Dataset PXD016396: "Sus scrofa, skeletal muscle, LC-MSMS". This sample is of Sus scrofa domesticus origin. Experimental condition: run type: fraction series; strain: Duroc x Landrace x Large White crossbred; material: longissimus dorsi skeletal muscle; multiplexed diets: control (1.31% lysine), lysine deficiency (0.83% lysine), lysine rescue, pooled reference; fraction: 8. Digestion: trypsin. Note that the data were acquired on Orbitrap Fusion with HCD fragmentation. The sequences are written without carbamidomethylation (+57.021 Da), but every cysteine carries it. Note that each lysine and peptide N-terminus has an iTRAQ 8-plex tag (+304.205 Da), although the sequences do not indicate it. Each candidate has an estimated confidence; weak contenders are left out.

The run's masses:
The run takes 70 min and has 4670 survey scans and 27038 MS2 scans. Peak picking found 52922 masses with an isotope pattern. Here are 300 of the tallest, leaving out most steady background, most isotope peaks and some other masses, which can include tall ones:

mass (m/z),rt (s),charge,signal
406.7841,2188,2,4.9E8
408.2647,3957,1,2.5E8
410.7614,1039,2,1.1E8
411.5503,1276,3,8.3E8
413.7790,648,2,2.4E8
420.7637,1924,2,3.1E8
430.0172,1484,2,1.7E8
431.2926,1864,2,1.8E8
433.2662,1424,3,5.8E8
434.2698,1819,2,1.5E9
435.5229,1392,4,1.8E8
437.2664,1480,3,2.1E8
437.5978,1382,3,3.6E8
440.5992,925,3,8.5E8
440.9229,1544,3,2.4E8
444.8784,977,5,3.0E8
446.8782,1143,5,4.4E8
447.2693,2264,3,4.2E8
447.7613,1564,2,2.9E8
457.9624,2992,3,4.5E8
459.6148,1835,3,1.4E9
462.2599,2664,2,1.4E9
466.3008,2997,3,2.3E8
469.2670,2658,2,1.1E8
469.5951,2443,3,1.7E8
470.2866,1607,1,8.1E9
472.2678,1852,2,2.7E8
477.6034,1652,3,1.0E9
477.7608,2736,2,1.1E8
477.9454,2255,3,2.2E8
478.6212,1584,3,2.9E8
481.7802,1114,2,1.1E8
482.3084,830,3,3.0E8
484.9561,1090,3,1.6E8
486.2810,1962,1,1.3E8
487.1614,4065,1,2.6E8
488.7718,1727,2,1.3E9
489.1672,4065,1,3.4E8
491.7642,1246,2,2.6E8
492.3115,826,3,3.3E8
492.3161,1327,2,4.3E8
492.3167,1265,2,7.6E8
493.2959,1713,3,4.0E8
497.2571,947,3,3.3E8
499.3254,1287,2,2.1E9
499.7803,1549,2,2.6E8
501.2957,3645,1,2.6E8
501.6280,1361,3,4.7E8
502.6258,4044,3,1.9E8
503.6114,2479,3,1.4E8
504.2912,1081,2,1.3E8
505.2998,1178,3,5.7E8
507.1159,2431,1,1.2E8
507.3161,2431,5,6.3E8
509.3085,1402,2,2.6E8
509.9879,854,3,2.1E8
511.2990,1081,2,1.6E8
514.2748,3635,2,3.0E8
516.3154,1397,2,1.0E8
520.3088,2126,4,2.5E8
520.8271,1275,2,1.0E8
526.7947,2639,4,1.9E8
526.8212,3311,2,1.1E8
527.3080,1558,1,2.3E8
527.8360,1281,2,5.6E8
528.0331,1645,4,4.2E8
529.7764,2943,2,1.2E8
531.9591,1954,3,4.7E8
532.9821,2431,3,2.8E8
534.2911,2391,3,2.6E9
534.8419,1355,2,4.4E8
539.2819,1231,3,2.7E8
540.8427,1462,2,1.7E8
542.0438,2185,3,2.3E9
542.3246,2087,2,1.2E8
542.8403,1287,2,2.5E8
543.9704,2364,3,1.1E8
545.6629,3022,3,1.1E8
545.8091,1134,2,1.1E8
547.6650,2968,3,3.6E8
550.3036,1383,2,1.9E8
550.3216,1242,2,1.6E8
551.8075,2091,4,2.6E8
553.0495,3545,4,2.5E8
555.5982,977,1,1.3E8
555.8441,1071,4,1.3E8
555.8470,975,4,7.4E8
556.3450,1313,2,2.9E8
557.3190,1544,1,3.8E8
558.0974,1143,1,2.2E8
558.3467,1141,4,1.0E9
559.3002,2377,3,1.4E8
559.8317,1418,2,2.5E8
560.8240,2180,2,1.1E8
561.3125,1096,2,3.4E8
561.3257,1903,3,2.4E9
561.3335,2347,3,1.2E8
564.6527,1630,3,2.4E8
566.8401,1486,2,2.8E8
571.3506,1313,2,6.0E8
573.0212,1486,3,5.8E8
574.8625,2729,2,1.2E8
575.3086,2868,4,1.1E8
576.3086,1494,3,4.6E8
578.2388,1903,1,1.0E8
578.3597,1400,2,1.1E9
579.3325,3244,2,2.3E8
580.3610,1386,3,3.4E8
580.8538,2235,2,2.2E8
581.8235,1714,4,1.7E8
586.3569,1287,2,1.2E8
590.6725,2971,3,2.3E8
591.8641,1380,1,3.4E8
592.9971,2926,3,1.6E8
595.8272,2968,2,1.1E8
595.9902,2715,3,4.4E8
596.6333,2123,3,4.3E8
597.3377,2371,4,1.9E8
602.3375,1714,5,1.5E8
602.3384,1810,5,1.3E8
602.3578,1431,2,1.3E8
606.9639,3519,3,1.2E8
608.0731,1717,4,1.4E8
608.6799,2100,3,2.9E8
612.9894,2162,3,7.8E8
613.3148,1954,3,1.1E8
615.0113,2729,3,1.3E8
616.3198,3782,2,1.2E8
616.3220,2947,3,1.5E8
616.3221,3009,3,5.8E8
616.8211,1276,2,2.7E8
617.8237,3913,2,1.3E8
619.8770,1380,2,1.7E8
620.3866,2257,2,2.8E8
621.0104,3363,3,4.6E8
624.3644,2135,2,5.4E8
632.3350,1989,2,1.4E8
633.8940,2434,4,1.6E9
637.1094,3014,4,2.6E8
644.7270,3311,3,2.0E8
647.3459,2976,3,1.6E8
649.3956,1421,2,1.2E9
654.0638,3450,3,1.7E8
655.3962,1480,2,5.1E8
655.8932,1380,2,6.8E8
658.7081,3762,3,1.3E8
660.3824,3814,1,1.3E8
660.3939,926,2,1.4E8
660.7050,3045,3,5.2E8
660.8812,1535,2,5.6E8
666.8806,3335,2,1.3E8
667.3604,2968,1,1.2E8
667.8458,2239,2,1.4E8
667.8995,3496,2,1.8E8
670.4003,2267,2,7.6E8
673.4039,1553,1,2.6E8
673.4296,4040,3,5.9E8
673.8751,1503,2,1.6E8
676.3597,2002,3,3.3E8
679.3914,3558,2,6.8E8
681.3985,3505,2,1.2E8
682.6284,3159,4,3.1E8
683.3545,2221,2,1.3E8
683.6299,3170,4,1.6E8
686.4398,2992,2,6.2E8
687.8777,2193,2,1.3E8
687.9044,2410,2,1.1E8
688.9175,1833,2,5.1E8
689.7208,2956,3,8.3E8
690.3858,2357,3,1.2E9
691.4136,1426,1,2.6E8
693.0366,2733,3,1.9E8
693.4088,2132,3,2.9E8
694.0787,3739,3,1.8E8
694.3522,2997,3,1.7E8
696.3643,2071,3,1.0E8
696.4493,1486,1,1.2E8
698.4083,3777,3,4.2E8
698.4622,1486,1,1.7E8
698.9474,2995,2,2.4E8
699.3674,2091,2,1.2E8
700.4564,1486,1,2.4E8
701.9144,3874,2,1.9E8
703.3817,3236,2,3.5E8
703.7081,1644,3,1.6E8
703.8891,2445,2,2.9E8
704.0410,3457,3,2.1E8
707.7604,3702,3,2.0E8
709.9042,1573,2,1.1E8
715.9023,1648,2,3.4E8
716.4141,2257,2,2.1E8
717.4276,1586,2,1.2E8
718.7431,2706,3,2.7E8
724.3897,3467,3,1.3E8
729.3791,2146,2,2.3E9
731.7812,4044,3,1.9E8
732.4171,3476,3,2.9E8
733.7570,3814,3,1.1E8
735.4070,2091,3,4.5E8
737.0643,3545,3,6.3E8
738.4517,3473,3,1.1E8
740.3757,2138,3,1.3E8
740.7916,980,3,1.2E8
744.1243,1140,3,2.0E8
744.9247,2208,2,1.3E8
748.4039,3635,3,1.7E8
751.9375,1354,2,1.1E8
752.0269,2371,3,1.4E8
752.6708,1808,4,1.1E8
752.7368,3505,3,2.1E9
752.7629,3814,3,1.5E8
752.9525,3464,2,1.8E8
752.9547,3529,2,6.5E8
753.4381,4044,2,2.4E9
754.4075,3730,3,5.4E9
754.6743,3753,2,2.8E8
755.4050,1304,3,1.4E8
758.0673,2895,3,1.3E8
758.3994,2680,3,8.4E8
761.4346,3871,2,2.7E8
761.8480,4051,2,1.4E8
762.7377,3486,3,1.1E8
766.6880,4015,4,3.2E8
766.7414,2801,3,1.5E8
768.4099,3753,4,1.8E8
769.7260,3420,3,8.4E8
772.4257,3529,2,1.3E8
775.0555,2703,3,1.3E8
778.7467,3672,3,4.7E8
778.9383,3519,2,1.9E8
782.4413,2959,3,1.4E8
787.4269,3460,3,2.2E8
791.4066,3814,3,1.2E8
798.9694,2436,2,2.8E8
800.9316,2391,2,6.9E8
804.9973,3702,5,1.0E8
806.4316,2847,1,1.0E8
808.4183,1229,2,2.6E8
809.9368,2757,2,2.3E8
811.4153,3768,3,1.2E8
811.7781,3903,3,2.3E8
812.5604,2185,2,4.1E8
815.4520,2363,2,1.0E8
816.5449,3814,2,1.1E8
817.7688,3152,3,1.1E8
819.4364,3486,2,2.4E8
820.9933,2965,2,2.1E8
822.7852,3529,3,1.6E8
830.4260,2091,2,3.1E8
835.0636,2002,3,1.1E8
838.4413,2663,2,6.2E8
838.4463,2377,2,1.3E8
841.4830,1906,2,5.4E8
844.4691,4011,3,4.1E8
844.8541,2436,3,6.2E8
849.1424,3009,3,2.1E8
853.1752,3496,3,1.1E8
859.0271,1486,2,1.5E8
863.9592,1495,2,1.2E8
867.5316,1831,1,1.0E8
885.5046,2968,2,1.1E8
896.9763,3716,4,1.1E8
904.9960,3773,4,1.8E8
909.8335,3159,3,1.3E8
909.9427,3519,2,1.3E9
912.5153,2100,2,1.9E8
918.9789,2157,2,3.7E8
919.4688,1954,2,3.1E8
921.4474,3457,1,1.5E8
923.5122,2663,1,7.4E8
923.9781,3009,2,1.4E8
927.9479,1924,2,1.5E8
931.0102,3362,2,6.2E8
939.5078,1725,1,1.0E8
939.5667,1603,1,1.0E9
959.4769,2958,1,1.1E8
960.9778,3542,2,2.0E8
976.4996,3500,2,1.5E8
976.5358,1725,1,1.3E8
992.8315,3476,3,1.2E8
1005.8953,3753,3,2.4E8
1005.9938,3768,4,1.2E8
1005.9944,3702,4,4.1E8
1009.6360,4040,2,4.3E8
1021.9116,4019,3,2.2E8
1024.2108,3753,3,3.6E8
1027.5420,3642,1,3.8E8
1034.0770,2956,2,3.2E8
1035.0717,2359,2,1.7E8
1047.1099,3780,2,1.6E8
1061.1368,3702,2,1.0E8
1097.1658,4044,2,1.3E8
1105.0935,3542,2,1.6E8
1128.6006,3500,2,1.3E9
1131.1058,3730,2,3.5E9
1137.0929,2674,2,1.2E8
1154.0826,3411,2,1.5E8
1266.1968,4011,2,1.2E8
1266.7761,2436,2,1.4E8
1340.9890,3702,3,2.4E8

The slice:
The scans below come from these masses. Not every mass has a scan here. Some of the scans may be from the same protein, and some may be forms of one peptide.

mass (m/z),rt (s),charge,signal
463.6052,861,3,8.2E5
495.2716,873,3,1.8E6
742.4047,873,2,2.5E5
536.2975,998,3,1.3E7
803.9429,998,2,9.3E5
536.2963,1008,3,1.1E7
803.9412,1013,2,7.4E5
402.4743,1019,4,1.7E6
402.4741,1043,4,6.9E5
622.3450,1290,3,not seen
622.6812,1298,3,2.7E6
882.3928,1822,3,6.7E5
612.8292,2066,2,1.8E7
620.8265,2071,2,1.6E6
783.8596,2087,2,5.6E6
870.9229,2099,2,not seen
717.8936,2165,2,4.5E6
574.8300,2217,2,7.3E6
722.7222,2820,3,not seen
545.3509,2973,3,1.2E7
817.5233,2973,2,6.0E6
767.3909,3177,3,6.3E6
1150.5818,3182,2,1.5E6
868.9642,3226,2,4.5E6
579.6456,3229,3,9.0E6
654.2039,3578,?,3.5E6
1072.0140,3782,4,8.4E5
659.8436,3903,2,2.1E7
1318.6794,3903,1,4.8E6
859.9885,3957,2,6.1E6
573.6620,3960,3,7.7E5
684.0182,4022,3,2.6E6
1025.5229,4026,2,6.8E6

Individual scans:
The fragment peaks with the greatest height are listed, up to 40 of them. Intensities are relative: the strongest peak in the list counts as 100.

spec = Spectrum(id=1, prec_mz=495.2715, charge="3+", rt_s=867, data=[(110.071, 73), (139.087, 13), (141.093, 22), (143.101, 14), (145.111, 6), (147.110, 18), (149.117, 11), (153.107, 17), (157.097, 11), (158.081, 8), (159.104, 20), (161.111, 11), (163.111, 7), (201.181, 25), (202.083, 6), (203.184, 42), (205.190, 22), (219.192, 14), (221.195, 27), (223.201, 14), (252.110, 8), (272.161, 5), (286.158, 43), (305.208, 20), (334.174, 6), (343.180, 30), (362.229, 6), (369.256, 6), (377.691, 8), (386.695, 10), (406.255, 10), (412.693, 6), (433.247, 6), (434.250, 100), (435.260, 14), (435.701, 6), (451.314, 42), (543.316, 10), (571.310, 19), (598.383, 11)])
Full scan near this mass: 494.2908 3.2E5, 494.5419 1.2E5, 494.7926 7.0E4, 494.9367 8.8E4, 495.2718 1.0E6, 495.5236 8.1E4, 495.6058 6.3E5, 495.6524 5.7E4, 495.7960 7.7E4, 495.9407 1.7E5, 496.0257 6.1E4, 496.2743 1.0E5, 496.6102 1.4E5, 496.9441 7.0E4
Shortlist:
* EHNSNFK (99%)
Protein: Beta-sarcoglycan (A0A4X1UEQ5)
Annotated peaks:
451.314 → y1
598.383 → y2
434.250 → b1
571.310 → b2
286.158 → b2++
343.180 → b3++
386.695 → b4++
334.174 → b3-H2O++
377.691 → b4-H2O++
406.255 → a1
543.316 → a2
110.071 → immonium H
305.208 → cleaved tag

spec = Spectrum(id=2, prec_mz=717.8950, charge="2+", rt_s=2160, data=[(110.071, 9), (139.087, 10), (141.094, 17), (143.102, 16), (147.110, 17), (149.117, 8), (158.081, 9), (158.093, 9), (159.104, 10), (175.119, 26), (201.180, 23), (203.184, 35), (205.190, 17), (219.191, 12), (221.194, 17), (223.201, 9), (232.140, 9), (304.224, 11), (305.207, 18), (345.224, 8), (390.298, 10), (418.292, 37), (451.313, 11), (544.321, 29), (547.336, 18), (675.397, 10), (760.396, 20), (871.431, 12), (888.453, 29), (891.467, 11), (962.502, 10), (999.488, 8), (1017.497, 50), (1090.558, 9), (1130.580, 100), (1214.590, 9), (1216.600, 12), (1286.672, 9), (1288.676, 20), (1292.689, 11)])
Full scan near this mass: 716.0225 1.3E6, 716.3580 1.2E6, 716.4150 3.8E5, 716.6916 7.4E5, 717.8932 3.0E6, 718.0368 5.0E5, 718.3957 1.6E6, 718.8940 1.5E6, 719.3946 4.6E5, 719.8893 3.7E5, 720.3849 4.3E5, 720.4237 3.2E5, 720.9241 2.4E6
Shortlist:
* LEQSEAQLGR (99%)
Protein: COP9 signalosome complex subunit 5 (A0A4X1UW46)
Annotated peaks:
175.119 → y1
232.140 → y2
345.224 → y3
544.321 → y5
760.396 → y7
888.453 → y8
1017.497 → y9
418.292 → b1
547.336 → b2
675.397 → b3
891.467 → b5
962.502 → b6
1090.558 → b7
158.093 → y1-NH3
871.431 → y8-NH3
999.488 → y9-H2O
390.298 → a1

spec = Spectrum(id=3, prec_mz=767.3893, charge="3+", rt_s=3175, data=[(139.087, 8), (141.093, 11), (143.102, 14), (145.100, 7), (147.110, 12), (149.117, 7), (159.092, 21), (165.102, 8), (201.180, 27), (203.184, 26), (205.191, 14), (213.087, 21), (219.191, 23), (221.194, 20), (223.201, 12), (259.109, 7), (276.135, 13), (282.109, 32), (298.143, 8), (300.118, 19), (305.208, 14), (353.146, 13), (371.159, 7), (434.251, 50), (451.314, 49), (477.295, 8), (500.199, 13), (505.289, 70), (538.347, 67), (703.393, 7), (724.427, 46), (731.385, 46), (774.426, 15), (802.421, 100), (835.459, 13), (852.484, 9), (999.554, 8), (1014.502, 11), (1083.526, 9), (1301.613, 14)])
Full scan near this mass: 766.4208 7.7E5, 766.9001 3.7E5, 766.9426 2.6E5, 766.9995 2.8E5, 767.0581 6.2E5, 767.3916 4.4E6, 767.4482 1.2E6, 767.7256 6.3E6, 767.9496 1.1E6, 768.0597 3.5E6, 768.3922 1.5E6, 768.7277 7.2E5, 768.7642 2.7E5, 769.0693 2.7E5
Shortlist:
* EAPEAPDSAEFQWSK (99%)
Protein: Myomesin-3 (MYOM3, A0A287BKL4)
Annotated peaks:
451.314 → y1
538.347 → y2
724.427 → y3
852.484 → y4
999.554 → y5
434.251 → b1
505.289 → b2
731.385 → b4
802.421 → b5
1014.502 → b7
1301.613 → b10
835.459 → y4-NH3
1083.526 → b8-H2O
477.295 → a2
703.393 → a4
774.426 → a5
213.087 → internal-PD
276.135 → internal-FQ
282.109 → internal-PDS-H2O
300.118 → internal-PDS
500.199 → internal-PDSAE
159.092 → immonium W

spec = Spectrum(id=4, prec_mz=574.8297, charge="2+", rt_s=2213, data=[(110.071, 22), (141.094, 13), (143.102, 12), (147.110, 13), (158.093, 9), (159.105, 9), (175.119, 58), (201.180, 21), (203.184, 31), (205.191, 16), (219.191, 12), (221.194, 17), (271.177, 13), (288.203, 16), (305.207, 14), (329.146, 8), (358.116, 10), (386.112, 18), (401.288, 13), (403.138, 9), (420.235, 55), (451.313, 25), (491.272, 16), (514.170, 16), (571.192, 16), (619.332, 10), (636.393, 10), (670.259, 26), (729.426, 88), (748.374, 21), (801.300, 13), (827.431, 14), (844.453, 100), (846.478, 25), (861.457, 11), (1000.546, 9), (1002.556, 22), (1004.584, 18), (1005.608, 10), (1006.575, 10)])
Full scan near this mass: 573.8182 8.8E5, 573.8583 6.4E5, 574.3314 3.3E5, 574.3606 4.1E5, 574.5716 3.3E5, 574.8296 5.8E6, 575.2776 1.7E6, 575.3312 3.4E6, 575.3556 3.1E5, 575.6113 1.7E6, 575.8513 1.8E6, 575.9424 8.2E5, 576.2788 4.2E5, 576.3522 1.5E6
Shortlist:
* DAQELLR (30%)
* DAQEILR (30%)
* DAQEIIR (30%)
I/L variants: identical fragment masses.
Protein: Periplakin (PPL, F1RK90)
Annotated peaks under the best match:
175.119 → y1
288.203 → y2
401.288 → y3
729.426 → y6
420.235 → b1
491.272 → b2
619.332 → b3
748.374 → b4
861.457 → b5
158.093 → y1-NH3
271.177 → y2-NH3
329.146 → internal-AQE

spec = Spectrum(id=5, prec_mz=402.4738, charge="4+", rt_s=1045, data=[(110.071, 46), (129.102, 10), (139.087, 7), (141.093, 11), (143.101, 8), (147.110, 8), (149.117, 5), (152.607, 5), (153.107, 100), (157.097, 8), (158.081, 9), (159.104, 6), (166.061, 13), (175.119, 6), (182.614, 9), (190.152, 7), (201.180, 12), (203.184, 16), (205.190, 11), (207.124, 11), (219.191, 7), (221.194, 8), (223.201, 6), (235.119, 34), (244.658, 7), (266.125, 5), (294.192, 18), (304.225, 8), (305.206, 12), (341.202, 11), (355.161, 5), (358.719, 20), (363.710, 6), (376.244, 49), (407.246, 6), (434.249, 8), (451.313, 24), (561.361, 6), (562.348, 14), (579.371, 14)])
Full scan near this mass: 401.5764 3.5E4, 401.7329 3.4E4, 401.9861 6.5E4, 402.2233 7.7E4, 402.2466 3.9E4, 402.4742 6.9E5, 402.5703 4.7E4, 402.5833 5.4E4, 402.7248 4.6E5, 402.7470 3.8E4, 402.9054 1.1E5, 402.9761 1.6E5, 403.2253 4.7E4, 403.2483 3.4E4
Shortlist:
* AM(+15.99)GVDPHQK (99%)
Protein: Myozenin-1 (MYOZ1, Q4PS85)
Annotated peaks:
451.313 → y1
579.371 → y2
358.719 → y3++
407.246 → y4++
376.244 → b1
561.361 → y2-H2O
562.348 → y2-NH3
110.071 → immonium H

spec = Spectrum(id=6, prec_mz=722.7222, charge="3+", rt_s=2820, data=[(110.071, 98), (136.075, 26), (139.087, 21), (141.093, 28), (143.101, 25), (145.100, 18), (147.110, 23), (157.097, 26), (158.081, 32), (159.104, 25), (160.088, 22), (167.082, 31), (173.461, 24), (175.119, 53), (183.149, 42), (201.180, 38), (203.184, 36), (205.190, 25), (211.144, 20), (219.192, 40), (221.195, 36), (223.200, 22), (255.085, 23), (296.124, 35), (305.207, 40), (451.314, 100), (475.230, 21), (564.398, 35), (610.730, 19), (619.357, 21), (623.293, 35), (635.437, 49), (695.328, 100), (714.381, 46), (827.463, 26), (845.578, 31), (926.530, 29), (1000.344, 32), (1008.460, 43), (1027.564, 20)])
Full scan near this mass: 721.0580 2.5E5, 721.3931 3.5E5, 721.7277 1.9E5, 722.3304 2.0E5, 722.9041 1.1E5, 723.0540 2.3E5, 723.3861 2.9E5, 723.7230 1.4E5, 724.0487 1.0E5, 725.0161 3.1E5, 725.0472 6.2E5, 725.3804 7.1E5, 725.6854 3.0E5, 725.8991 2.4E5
Shortlist:
* GMSDPSEPSEPIALK (90%)
Protein: Myomesin-3 (MYOM3, A0A287BKL4)
Annotated peaks:
451.314 → y1
564.398 → y2
635.437 → y3
845.578 → y5
695.328 → b4
1008.460 → b7

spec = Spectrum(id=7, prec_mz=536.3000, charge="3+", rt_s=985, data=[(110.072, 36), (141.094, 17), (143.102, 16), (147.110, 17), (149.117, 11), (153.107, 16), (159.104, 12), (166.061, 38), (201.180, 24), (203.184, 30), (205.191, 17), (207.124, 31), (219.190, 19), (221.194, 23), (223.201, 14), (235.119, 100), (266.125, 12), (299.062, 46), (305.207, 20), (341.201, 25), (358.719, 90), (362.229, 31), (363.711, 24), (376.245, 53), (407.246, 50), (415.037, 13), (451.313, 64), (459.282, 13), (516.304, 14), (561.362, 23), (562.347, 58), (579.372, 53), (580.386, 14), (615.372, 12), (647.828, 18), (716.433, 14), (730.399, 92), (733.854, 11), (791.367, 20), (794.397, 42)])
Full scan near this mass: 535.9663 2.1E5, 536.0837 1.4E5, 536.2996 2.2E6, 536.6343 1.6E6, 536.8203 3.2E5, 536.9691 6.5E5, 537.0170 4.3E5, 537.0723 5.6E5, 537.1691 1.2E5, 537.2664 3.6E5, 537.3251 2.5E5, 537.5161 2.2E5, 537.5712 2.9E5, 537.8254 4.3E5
Same neutral mass as scan 5, at another charge. Recurring here: that scan's b1, y1, y2, y3++ and y4++.
Shortlist:
* AM(+15.99)GVDPHQK (99%)
Protein: Myozenin-1 (MYOZ1, Q4PS85)
Annotated peaks:
451.313 → y1
579.372 → y2
716.433 → y3
358.719 → y3++
407.246 → y4++
376.245 → b1
794.397 → b5
561.362 → y2-H2O
562.347 → y2-NH3
459.282 → b2-CH4SO
516.304 → b3-CH4SO
615.372 → b4-CH4SO
730.399 → b5-CH4SO
110.072 → immonium H

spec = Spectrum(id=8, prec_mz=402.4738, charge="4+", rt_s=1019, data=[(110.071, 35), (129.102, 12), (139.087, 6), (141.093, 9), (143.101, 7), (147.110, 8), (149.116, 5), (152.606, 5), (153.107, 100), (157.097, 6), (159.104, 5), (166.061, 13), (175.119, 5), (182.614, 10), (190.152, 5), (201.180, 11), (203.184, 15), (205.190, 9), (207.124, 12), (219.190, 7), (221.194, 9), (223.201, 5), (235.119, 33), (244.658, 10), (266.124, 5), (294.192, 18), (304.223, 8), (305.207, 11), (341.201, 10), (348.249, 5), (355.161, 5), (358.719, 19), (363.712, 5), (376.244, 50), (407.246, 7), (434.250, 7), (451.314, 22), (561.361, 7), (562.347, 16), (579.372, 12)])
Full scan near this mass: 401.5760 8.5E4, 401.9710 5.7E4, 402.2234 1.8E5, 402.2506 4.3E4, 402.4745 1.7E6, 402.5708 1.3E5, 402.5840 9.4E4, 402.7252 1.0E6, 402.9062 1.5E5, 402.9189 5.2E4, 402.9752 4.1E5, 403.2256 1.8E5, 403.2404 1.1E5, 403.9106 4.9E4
The same precursor as scan 5 and at about the same time. The peaks in common include scan 5's b1, y1, y2, y3++ and y4++.
Shortlist:
* AM(+15.99)GVDPHQK (99%)
Protein: Myozenin-1 (MYOZ1, Q4PS85)
Annotated peaks:
451.314 → y1
579.372 → y2
358.719 → y3++
407.246 → y4++
376.244 → b1
561.361 → y2-H2O
562.347 → y2-NH3
348.249 → a1
110.071 → immonium H

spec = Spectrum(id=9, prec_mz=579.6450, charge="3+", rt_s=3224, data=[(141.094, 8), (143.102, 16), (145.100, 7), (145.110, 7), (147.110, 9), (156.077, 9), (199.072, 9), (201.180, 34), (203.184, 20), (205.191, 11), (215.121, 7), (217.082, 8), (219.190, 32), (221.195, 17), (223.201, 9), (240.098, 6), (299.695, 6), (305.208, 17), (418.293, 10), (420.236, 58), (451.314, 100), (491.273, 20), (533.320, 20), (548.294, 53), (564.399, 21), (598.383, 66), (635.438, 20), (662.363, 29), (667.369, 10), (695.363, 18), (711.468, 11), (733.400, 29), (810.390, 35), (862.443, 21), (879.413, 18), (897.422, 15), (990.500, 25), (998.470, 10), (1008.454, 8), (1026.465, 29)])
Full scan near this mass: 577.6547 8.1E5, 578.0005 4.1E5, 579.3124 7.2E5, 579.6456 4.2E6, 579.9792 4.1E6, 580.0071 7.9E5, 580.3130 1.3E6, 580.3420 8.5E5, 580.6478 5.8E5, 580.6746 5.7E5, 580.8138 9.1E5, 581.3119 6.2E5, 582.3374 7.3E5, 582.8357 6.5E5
Shortlist:
* DAGFDSEIFK (99%)
Protein: Myomesin-3 (MYOM3, A0A287BKL4)
Annotated peaks:
451.314 → y1
598.383 → y2
299.695 → y2++
711.468 → y3
420.236 → b1
491.273 → b2
548.294 → b3
695.363 → b4
810.390 → b5
897.422 → b6
1026.465 → b7
879.413 → b6-H2O
1008.454 → b7-H2O
667.369 → a4
998.470 → a7
199.072 → internal-SE-H2O
217.082 → internal-SE

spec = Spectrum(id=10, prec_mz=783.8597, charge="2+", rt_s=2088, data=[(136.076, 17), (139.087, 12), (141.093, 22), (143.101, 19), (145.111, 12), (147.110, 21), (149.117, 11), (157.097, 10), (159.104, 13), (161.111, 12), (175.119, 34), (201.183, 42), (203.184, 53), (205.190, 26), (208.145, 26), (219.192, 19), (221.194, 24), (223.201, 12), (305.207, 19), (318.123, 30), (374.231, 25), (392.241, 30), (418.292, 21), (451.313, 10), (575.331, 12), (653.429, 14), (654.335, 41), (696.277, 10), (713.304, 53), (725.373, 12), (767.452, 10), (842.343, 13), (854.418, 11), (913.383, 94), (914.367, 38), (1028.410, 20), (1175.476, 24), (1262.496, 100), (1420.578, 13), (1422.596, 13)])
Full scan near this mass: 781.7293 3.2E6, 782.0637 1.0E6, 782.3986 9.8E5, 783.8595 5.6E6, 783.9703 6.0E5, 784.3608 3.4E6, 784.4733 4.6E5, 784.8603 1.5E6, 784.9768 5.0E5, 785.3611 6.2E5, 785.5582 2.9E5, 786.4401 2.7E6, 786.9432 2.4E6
Shortlist:
* SFDAEGTGYCR (99%)
Protein: Fatty acid synthase (A0A4X1U8L3)
Annotated peaks:
175.119 → y1
713.304 → y6
842.343 → y7
913.383 → y8
1028.410 → y9
1175.476 → y10
392.241 → b1
654.335 → b3
725.373 → b4
854.418 → b5
318.123 → y2-NH3
696.277 → y6-NH3
136.076 → immonium Y

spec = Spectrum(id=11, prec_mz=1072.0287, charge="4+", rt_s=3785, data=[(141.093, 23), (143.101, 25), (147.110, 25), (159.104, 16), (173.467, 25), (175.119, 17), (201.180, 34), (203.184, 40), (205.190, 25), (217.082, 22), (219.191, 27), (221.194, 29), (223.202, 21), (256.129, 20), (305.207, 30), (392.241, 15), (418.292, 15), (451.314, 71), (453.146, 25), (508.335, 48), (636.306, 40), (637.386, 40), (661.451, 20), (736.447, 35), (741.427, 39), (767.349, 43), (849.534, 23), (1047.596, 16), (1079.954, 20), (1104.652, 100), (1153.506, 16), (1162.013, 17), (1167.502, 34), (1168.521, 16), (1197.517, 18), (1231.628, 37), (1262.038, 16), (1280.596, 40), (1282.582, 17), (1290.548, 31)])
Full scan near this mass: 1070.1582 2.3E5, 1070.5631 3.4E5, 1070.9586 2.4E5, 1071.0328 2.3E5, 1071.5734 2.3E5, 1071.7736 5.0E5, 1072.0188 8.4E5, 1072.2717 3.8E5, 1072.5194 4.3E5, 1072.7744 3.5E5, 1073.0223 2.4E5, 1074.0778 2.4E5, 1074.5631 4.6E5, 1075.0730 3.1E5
Shortlist:
* SEDMPSSEIPNDHEESSFAEGLSEASLPSALVEGK at M+1 (90%)
Protein: Serum deprivation-response protein (A0A8D0IRC1)
Annotated peaks:
451.314 → y1
508.335 → y2
637.386 → y3
736.447 → y4
849.534 → y5
1104.652 → y8
392.241 → b1
636.306 → b3
767.349 → b4
1167.502 → b8
1280.596 → b9
1162.013 → b18++
1197.517 → b19++
1262.038 → b20++
1290.548 → b21++
1079.954 → b17-NH3++
1153.506 → b18-NH3++
217.082 → internal-SE
256.129 → internal-PSA

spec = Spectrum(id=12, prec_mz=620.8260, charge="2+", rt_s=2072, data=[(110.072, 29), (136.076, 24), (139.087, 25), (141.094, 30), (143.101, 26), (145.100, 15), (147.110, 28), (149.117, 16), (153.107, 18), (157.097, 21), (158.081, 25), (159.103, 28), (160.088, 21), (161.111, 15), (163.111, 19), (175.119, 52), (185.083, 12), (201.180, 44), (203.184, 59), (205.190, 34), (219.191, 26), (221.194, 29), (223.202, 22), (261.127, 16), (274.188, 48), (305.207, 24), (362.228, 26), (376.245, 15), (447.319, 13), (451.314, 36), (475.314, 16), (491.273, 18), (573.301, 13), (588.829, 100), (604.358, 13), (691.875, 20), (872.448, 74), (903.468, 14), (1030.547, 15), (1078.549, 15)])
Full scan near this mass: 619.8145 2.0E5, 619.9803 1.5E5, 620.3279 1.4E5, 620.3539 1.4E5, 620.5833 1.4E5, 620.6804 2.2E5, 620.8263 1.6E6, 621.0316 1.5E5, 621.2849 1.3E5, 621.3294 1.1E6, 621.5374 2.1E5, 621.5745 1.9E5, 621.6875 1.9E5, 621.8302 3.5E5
Shortlist:
* GIEM(+15.99)SEVR (98%)
Protein: Dihydrolipoyl dehydrogenase, mitochondrial (DLD, P09623)
Annotated peaks:
175.119 → y1
274.188 → y2
362.228 → b1
475.314 → b2
604.358 → b3
573.301 → y5-CH4SO
903.468 → b6-CH4SO
447.319 → a2
588.829 → precursor-CH4SO++

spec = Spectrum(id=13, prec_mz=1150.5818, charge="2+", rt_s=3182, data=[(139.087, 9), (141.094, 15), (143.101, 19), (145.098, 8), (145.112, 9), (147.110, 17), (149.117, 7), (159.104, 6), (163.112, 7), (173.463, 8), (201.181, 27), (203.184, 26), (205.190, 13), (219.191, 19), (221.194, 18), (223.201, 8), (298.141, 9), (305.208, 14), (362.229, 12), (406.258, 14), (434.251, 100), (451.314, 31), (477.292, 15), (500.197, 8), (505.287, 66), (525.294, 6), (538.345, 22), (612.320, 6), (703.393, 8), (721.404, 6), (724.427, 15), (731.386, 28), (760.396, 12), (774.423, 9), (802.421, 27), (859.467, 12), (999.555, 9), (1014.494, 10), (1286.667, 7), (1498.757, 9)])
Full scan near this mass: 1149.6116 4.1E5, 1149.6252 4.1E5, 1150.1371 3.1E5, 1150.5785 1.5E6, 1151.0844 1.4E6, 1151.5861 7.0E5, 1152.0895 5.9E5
Same neutral mass as scan 3, at another charge and at about the same time. Shared peaks include scan 3's b2, b4, b5, b7, y1, y2, y3 and y5.
Shortlist:
* EAPEAPDSAEFQWSK (99%)
Protein: Myomesin-3 (MYOM3, A0A287BKL4)
Annotated peaks:
451.314 → y1
538.345 → y2
724.427 → y3
999.555 → y5
1286.667 → y8
1498.757 → y10
434.251 → b1
505.287 → b2
731.386 → b4
802.421 → b5
1014.494 → b7
406.258 → a1
477.292 → a2
703.393 → a4
774.423 → a5
298.141 → internal-APE
500.197 → internal-PDSAE

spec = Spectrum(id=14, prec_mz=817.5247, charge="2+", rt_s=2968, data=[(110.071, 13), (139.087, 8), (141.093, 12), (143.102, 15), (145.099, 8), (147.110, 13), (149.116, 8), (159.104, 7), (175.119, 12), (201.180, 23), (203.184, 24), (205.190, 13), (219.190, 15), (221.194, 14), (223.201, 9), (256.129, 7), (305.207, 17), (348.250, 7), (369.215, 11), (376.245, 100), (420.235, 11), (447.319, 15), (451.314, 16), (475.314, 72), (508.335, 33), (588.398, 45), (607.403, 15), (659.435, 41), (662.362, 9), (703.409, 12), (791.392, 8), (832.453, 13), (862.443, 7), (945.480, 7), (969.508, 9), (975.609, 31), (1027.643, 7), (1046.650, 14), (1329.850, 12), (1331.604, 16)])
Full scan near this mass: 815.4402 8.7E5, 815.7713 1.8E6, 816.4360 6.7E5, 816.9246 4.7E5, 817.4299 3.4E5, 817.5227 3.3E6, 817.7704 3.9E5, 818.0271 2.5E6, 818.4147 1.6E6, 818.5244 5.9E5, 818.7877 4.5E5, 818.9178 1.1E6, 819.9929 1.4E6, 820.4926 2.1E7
Shortlist:
* AVIAPSALVGK (99%)
Protein: NADH dehydrogenase [ubiquinone] 1 beta subcomplex subunit 11, mitochondrial (NDUFB11, A0A8D0MYP2)
Annotated peaks:
451.314 → y1
508.335 → y2
607.403 → y3
975.609 → y7
1046.650 → y8
376.245 → b1
475.314 → b2
588.398 → b3
659.435 → b4
1027.643 → b8
348.250 → a1
447.319 → a2
256.129 → internal-APS

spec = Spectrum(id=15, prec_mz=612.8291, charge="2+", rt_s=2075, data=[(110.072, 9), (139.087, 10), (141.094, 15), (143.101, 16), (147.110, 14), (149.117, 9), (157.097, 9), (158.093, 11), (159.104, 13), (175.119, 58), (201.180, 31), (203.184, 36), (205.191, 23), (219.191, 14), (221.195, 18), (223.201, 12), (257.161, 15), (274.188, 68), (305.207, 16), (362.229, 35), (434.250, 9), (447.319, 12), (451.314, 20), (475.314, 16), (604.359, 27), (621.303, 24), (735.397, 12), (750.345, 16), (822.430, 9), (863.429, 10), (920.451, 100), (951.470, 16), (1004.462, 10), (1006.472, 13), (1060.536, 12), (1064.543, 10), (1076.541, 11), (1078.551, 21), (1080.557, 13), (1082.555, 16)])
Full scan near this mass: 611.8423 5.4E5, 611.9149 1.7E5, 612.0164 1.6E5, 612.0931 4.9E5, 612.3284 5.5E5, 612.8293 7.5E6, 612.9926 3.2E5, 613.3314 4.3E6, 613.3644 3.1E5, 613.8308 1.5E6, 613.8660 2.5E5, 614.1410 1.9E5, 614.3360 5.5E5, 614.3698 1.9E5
Relative to scan 12, the neutral mass is about 15.99 Da lighter. The peaks in common include scan 12's b1, b2, b3, y1 and y2.
Shortlist:
* GIEMSEVR (99%)
Protein: Dihydrolipoyl dehydrogenase, mitochondrial (DLD, P09623)
Annotated peaks:
175.119 → y1
274.188 → y2
621.303 → y5
750.345 → y6
863.429 → y7
362.229 → b1
475.314 → b2
604.359 → b3
735.397 → b4
822.430 → b5
951.470 → b6
158.093 → y1-NH3
257.161 → y2-NH3
447.319 → a2

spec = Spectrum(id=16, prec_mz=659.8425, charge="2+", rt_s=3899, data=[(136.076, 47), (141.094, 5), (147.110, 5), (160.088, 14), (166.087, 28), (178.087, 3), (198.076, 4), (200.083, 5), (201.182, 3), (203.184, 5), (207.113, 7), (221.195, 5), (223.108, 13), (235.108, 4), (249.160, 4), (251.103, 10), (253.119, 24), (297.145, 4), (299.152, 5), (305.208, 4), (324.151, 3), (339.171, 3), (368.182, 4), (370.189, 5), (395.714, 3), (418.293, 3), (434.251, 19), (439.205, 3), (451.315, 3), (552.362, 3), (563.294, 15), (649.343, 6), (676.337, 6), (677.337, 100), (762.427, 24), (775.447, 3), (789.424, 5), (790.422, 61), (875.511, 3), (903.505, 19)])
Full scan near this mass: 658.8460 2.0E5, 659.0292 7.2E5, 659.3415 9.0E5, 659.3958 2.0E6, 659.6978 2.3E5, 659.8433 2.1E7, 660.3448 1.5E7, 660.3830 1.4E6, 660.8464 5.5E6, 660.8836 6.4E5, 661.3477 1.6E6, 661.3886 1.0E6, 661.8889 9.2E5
Shortlist:
* EENIIYSF (99%)
Protein: SH3 domain binding glutamate rich protein (A0A8D1BCT0)
Annotated peaks:
166.087 → y1
253.119 → y2
434.251 → b1
563.294 → b2
677.337 → b3
790.422 → b4
903.505 → b5
235.108 → y2-H2O
649.343 → a3
762.427 → a4
875.511 → a5
223.108 → internal-YS-CO
251.103 → internal-YS
136.076 → immonium Y

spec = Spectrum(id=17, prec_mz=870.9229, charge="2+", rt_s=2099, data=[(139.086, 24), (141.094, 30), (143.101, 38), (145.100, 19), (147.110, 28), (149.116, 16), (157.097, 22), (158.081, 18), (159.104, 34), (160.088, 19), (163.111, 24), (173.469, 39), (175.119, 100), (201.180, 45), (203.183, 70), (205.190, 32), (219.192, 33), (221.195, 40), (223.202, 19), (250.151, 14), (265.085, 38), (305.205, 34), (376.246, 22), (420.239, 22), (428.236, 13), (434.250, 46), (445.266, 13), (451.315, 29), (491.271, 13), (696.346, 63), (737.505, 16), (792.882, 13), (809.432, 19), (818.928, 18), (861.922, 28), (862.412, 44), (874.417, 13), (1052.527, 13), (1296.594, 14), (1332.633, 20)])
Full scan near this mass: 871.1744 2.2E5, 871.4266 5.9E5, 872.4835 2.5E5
Shortlist:
* EFDIAGDEDNRR (99%)
Protein: SH3 domain binding glutamate rich protein (A0A8D1BCT0)
Annotated peaks:
175.119 → y1
445.266 → y3
434.250 → b1
696.346 → b3
809.432 → b4
1052.527 → b7
1296.594 → b9
428.236 → y3-NH3
861.922 → precursor-H2O++
862.412 → precursor-NH3++

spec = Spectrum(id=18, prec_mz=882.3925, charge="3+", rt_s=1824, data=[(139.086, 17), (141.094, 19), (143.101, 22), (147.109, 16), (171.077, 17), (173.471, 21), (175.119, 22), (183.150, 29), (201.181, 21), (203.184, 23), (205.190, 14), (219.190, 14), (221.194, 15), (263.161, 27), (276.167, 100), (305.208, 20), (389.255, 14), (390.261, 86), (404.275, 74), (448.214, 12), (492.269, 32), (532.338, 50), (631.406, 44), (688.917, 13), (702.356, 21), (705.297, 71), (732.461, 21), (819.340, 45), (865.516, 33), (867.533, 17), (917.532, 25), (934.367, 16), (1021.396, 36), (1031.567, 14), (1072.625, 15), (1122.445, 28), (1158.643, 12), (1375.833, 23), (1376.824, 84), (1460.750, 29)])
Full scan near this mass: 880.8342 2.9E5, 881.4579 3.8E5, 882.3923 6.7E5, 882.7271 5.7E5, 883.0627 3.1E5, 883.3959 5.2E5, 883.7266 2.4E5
Shortlist:
* VQVTGQNM(+15.99)GCQTSDNPCGDTR (99%)
Protein: Beta-sarcoglycan (A0A4X1UEQ5)
Annotated peaks:
175.119 → y1
276.167 → y2
448.214 → y4
705.297 → y6
819.340 → y7
934.367 → y8
1021.396 → y9
1122.445 → y10
404.275 → b1
532.338 → b2
631.406 → b3
732.461 → b4
917.532 → b6
1031.567 → b7

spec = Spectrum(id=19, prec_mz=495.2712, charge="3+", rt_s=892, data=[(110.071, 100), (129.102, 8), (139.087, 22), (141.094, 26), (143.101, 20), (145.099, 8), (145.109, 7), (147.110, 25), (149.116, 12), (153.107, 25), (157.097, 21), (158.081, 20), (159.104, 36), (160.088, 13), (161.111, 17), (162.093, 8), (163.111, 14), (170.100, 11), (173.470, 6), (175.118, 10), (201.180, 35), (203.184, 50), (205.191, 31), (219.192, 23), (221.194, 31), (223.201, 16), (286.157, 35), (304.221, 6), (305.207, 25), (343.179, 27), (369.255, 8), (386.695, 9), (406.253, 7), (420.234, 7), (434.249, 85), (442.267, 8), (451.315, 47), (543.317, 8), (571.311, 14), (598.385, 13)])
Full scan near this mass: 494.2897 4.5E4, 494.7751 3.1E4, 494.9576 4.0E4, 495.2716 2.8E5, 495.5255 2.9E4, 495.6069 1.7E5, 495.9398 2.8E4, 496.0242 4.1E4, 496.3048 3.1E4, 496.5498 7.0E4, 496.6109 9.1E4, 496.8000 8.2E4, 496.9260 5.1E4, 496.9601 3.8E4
Same precursor as scan 1 and at about the same time. Shared peaks include that scan's b1, b2, b2++, b3++, b4++, y1 and y2.
Shortlist:
* EHNSNFK (98%)
Protein: Beta-sarcoglycan (A0A4X1UEQ5)
Annotated peaks:
451.315 → y1
598.385 → y2
434.249 → b1
571.311 → b2
286.157 → b2++
343.179 → b3++
386.695 → b4++
406.253 → a1
543.317 → a2
110.071 → immonium H

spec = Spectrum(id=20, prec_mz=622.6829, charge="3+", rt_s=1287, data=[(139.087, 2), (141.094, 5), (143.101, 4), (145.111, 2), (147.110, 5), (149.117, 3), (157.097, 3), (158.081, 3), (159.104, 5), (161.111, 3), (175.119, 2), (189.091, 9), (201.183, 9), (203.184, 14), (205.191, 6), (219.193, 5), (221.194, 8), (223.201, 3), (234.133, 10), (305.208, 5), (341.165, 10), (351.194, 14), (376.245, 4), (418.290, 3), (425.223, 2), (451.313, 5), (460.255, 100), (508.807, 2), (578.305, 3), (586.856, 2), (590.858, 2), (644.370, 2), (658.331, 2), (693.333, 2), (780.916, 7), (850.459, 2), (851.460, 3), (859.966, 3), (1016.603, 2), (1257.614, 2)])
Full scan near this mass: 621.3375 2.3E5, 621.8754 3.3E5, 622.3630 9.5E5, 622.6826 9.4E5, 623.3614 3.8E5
Shortlist:
* ASN(+0.98)DRPPSAGGVK at M+1 (70%)
Protein: Adenylosuccinate synthetase isozyme 1 (ADSS1, A4Z6H0), if the peptide is right
Annotated peaks:
451.313 → y1
1016.603 → y8
508.807 → y8++
586.856 → y9++
644.370 → y10++
376.245 → b1
578.305 → b3
693.333 → b4
425.223 → b5++
658.331 → b11++

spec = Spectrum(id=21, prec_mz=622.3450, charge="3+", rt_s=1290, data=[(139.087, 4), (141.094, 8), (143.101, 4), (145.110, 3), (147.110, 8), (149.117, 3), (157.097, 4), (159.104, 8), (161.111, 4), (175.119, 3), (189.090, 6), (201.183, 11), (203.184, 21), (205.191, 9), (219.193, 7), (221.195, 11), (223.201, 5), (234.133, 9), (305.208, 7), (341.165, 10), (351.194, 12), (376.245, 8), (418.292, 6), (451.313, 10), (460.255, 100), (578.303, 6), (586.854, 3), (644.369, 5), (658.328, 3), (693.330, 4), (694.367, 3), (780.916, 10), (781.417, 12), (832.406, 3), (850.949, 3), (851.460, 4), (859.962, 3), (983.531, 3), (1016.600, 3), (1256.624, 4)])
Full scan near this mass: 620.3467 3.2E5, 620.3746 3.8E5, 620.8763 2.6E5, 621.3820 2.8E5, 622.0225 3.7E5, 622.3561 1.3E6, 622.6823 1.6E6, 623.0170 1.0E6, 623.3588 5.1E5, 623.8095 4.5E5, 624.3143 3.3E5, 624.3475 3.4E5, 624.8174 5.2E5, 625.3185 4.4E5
Shortlist:
* ASN(+0.98)DRPPSAGGVK (85%)
Protein: Adenylosuccinate synthetase isozyme 1 (ADSS1, A4Z6H0)
Annotated peaks:
451.313 → y1
1016.600 → y8
586.854 → y9++
644.369 → y10++
376.245 → b1
578.303 → b3
693.330 → b4
658.328 → b11++
832.406 → b5-NH3

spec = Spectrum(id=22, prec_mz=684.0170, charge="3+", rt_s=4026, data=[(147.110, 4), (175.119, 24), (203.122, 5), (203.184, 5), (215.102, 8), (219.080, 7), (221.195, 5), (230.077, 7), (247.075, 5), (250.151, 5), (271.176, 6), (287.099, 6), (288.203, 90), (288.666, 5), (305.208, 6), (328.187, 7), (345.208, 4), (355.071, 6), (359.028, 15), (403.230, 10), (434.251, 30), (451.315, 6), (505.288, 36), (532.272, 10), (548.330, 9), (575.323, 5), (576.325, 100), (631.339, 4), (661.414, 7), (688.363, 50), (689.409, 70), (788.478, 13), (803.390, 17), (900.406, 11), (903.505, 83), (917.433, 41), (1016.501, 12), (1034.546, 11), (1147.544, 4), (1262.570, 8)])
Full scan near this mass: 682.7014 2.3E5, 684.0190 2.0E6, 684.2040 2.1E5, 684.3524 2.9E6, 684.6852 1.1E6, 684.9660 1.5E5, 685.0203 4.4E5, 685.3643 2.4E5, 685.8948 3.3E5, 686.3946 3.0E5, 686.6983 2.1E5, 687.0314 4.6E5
Shortlist:
* EAALVDMVNDGVEDLR (99%)
Protein: Glutathione S-transferase P (GSTP1, P80031)
Annotated peaks:
175.119 → y1
288.203 → y2
403.230 → y3
532.272 → y4
631.339 → y5
688.363 → y6
803.390 → y7
917.433 → y8
1016.501 → y9
1147.544 → y10
1262.570 → y11
434.251 → b1
505.288 → b2
576.325 → b3
689.409 → b4
788.478 → b5
903.505 → b6
1034.546 → b7
271.176 → y2-NH3
900.406 → y8-NH3
548.330 → a3
661.414 → a4
215.102 → internal-VD
219.080 → internal-DM-CO
230.077 → internal-ND
247.075 → internal-DM
287.099 → internal-NDG
328.187 → internal-LVD

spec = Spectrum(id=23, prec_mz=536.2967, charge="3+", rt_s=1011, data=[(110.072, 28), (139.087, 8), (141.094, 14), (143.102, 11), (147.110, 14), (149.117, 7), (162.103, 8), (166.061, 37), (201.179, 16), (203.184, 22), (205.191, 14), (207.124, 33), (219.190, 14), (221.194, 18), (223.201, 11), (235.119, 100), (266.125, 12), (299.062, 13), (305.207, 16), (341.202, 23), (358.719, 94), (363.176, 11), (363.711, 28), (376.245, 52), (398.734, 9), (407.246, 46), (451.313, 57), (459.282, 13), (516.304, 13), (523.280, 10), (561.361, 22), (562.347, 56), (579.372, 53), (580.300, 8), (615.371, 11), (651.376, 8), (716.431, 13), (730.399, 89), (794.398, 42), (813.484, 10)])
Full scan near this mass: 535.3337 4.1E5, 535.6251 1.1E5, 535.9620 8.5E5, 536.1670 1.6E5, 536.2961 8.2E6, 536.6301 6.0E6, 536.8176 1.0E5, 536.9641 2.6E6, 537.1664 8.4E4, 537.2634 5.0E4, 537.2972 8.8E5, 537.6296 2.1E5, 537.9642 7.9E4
Same neutral mass as scan 5, in a different charge state. Shared peaks include scan 5's b1, y1, y2, y3++ and y4++.
Shortlist:
* AM(+15.99)GVDPHQK (99%)
Protein: Myozenin-1 (MYOZ1, Q4PS85)
Annotated peaks:
451.313 → y1
579.372 → y2
716.431 → y3
358.719 → y3++
813.484 → y4
407.246 → y4++
376.245 → b1
523.280 → b2
580.300 → b3
794.398 → b5
561.361 → y2-H2O
562.347 → y2-NH3
398.734 → y4-NH3++
459.282 → b2-CH4SO
516.304 → b3-CH4SO
615.371 → b4-CH4SO
730.399 → b5-CH4SO
207.124 → internal-PH-CO
235.119 → internal-PH
266.125 → internal-HQ
363.176 → internal-PHQ
110.072 → immonium H

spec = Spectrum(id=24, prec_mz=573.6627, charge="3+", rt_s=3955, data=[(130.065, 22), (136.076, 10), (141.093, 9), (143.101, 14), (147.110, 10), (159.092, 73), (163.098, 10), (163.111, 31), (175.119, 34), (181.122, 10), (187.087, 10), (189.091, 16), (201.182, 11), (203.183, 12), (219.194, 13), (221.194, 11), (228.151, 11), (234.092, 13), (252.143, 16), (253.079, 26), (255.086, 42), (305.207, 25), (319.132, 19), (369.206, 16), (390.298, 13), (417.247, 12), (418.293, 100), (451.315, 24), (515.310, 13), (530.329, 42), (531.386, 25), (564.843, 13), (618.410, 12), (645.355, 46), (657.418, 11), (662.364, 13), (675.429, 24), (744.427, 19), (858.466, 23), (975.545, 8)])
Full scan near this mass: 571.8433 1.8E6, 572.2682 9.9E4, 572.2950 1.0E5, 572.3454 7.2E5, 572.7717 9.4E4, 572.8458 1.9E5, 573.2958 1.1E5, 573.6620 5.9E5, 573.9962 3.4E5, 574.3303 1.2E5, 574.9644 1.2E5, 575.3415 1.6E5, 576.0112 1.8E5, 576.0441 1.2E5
Shortlist:
* LISGWNVDILER (99%)
Protein: Myomesin-3 (MYOM3, A0A287BKL4)
Annotated peaks:
175.119 → y1
417.247 → y3
530.329 → y4
645.355 → y5
744.427 → y6
858.466 → y7
418.293 → b1
531.386 → b2
618.410 → b3
675.429 → b4
975.545 → b6
657.418 → b4-H2O
390.298 → a1
159.092 → immonium W

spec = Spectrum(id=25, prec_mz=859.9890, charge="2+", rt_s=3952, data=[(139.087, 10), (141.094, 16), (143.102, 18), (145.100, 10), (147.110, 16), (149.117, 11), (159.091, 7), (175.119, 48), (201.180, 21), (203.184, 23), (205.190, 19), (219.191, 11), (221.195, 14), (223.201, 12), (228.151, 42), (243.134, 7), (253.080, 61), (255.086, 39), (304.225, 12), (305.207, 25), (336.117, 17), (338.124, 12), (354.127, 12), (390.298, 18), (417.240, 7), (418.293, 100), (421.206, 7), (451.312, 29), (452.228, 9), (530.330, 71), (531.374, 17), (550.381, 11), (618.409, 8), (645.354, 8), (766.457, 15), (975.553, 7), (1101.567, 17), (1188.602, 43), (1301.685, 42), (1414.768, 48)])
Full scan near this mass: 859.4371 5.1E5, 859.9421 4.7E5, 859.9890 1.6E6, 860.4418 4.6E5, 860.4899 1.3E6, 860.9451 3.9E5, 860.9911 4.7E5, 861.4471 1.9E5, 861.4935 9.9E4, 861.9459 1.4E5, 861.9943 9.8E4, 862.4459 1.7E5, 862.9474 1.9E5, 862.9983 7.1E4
The same neutral mass as scan 24, at another charge and at about the same time. The peaks in common include scan 24's b1, b2, b3, b6, y1, y3, y4 and y5.
Shortlist:
* LISGWNVDILER (99%)
Protein: Myomesin-3 (MYOM3, A0A287BKL4)
Annotated peaks:
175.119 → y1
417.240 → y3
530.330 → y4
645.354 → y5
1101.567 → y9
1188.602 → y10
1301.685 → y11
418.293 → b1
531.374 → b2
618.409 → b3
975.553 → b6
390.298 → a1
243.134 → internal-LE
159.091 → immonium W

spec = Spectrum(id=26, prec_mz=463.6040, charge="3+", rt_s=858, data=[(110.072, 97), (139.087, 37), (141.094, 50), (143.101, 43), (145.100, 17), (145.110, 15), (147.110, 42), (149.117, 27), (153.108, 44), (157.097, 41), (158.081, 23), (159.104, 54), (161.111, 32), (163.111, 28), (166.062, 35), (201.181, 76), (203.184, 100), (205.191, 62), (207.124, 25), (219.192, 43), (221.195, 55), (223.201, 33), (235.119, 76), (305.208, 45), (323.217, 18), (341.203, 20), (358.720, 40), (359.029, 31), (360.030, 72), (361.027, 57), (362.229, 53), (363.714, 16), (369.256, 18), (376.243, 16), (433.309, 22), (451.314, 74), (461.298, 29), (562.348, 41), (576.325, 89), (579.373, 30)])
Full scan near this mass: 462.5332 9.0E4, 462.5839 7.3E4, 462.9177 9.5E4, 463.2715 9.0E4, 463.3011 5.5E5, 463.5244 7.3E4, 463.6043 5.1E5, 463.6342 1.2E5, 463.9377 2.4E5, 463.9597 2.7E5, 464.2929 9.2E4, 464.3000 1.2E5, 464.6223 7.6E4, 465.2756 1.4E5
Compared with scan 5, this peptide measures about 218.08 Da lighter. Shared peaks include that scan's y1, y2 and y3++.
Shortlist:
* GVDPHQK (99%)
Protein: Myozenin-1 (MYOZ1, Q4PS85)
Annotated peaks:
451.314 → y1
579.373 → y2
358.720 → y3++
362.229 → b1
461.298 → b2
576.325 → b3
562.348 → y2-NH3
433.309 → a2
110.072 → immonium H
305.208 → cleaved tag

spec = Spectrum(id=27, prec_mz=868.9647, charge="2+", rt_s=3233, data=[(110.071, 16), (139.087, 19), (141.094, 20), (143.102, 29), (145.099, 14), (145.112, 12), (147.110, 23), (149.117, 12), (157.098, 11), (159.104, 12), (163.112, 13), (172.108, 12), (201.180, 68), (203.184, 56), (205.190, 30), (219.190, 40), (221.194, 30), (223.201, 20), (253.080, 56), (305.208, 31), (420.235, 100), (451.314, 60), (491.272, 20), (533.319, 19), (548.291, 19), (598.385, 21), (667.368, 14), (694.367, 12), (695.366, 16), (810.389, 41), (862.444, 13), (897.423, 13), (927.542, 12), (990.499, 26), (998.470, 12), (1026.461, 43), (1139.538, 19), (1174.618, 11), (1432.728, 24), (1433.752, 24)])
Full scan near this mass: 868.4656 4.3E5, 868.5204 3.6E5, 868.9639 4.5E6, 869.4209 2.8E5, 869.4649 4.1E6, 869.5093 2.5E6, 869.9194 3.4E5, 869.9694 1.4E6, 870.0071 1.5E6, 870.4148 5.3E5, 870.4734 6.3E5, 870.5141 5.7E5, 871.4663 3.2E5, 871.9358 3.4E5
Same neutral mass as scan 9, at another charge and at about the same time. The peaks in common include that scan's b2, b3, b4, b5, b6, b7, y1 and y2.
Shortlist:
* DAGFDSEIFK (99%)
Protein: Myomesin-3 (MYOM3, A0A287BKL4)
Annotated peaks:
451.314 → y1
598.385 → y2
927.542 → y5
420.235 → b1
491.272 → b2
548.291 → b3
695.366 → b4
810.389 → b5
897.423 → b6
1026.461 → b7
1139.538 → b8
667.368 → a4
998.470 → a7

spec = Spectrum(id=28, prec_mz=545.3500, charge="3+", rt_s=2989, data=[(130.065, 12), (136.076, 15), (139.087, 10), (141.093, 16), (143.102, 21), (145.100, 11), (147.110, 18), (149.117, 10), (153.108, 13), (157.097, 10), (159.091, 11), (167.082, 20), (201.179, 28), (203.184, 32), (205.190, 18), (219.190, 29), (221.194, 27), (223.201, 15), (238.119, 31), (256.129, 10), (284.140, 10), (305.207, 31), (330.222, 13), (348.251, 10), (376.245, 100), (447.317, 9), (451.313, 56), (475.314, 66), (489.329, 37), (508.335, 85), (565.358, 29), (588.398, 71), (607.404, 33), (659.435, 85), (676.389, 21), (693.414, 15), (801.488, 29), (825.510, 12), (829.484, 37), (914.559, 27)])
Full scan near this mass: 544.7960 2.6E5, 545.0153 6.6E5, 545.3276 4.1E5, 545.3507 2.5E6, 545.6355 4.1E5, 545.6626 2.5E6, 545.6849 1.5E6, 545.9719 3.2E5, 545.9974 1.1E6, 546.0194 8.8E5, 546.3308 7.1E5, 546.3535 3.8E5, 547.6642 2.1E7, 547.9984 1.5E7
Same neutral mass as scan 14, in a different charge state and at about the same time. Recurring here: that scan's b1, b2, b3, b4, y1, y2 and y3.
Shortlist:
* AVIAPSALVGK (99%)
Protein: NADH dehydrogenase [ubiquinone] 1 beta subcomplex subunit 11, mitochondrial (NDUFB11, A0A8D0MYP2)
Annotated peaks:
451.313 → y1
508.335 → y2
607.404 → y3
376.245 → b1
475.314 → b2
588.398 → b3
659.435 → b4
914.559 → b7
825.510 → b6-H2O
348.251 → a1
447.317 → a2
157.097 → internal-VG
238.119 → internal-APS-H2O
256.129 → internal-APS

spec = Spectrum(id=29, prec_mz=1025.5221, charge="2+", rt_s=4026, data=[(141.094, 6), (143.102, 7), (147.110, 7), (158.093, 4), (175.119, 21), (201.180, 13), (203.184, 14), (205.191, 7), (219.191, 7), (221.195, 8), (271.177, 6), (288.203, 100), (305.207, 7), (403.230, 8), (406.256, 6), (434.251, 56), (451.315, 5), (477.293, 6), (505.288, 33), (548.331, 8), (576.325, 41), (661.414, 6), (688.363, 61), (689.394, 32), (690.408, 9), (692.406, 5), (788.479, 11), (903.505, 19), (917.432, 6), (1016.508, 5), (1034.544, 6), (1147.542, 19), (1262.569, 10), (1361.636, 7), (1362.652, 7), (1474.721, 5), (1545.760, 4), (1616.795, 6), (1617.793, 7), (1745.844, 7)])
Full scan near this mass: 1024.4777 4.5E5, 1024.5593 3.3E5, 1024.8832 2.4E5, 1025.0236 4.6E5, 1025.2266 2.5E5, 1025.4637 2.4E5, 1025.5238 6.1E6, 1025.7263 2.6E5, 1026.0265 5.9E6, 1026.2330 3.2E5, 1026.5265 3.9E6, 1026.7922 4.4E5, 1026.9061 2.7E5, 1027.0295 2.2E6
The same neutral mass as scan 22, at another charge and at about the same time. Recurring here: scan 22's y1, y2, y3, y6, y8, y9, y10 and y11.
Shortlist:
* EAALVDMVNDGVEDLR (99%)
Protein: Glutathione S-transferase P (GSTP1, P80031)
Annotated peaks:
175.119 → y1
288.203 → y2
403.230 → y3
688.363 → y6
917.432 → y8
1016.508 → y9
1147.542 → y10
1262.569 → y11
1361.636 → y12
1474.721 → y13
1545.760 → y14
1616.795 → y15
434.251 → b1
505.288 → b2
576.325 → b3
788.479 → b5
903.505 → b6
1034.544 → b7
158.093 → y1-NH3
271.177 → y2-NH3
406.256 → a1
477.293 → a2
548.331 → a3
1617.793 → y15 isotope

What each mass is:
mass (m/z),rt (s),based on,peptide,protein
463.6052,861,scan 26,GVDPHQK,MYOZ1
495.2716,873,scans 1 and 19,EHNSNFK,Beta-sarcoglycan (A0A4X1UEQ5)
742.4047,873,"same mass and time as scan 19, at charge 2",EHNSNFK,Beta-sarcoglycan (A0A4X1UEQ5)
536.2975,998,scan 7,AM(+15.99)GVDPHQK,MYOZ1
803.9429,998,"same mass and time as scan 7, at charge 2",AM(+15.99)GVDPHQK,MYOZ1
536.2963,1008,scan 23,AM(+15.99)GVDPHQK,MYOZ1
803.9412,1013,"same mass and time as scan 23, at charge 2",AM(+15.99)GVDPHQK,MYOZ1
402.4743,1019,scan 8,AM(+15.99)GVDPHQK,MYOZ1
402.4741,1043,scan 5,AM(+15.99)GVDPHQK,MYOZ1
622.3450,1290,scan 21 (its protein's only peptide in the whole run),ASN(+0.98)DRPPSAGGVK,ADSS1 (rests on one peptide)
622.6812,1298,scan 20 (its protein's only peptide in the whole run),ASN(+0.98)DRPPSAGGVK at M+1 (uncertain),"ADSS1, if the peptide is right (rests on one peptide)"
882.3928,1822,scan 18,VQVTGQNM(+15.99)GCQTSDNPCGDTR,Beta-sarcoglycan (A0A4X1UEQ5)
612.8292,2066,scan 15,GIEMSEVR,DLD
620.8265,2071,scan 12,GIEM(+15.99)SEVR,DLD
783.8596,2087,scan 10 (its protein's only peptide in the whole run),SFDAEGTGYCR,Fatty acid synthase (A0A4X1U8L3) (rests on one peptide)
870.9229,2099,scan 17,EFDIAGDEDNRR,SH3 domain binding glutamate rich protein (A0A8D1BCT0)
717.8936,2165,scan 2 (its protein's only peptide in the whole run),LEQSEAQLGR,COP9 signalosome complex subunit 5 (A0A4X1UW46) (rests on one peptide)
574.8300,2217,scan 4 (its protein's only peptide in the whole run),DAQELLR (I or L uncertain),PPL (rests on one peptide)
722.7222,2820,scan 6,GMSDPSEPSEPIALK,MYOM3
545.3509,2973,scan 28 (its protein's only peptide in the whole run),AVIAPSALVGK,NDUFB11 (rests on one peptide)
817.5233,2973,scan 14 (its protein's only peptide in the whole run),AVIAPSALVGK,NDUFB11 (rests on one peptide)
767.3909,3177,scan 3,EAPEAPDSAEFQWSK,MYOM3
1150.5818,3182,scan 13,EAPEAPDSAEFQWSK,MYOM3
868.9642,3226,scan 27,DAGFDSEIFK,MYOM3
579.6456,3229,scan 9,DAGFDSEIFK,MYOM3
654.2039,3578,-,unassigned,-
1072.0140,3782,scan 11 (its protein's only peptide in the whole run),SEDMPSSEIPNDHEESSFAEGLSEASLPSALVEGK at M+1,Serum deprivation-response protein (A0A8D0IRC1) (rests on one peptide)
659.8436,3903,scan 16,EENIIYSF,SH3 domain binding glutamate rich protein (A0A8D1BCT0)
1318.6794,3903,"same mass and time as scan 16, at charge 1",EENIIYSF,SH3 domain binding glutamate rich protein (A0A8D1BCT0)
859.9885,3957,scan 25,LISGWNVDILER,MYOM3
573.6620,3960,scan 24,LISGWNVDILER,MYOM3
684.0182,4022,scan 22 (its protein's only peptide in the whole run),EAALVDMVNDGVEDLR,GSTP1 (rests on one peptide)
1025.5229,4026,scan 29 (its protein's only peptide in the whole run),EAALVDMVNDGVEDLR,GSTP1 (rests on one peptide)

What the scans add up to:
- Scans 1, 18 and 19: 2 peptides of Beta-sarcoglycan (A0A4X1UEQ5). These scans cover residues 34-40 and 297-317 of its 317 residues.
- Scans 3, 6, 9, 13, 24, 25 and 27: 4 peptides of Myomesin-3 (MYOM3, A0A287BKL4). These scans cover residues 254-263, 583-597, 922-936 and 1010-1021 of its 1438 residues.
- Scans 5, 7, 8, 23 and 26: 2 peptides of Myozenin-1 (MYOZ1, Q4PS85). These scans cover residues 190-198 of its 298 residues.
- Scans 16 and 17: 2 peptides of SH3 domain binding glutamate rich protein (A0A8D1BCT0). These scans cover residues 36-47 and 87-94 of its 297 residues.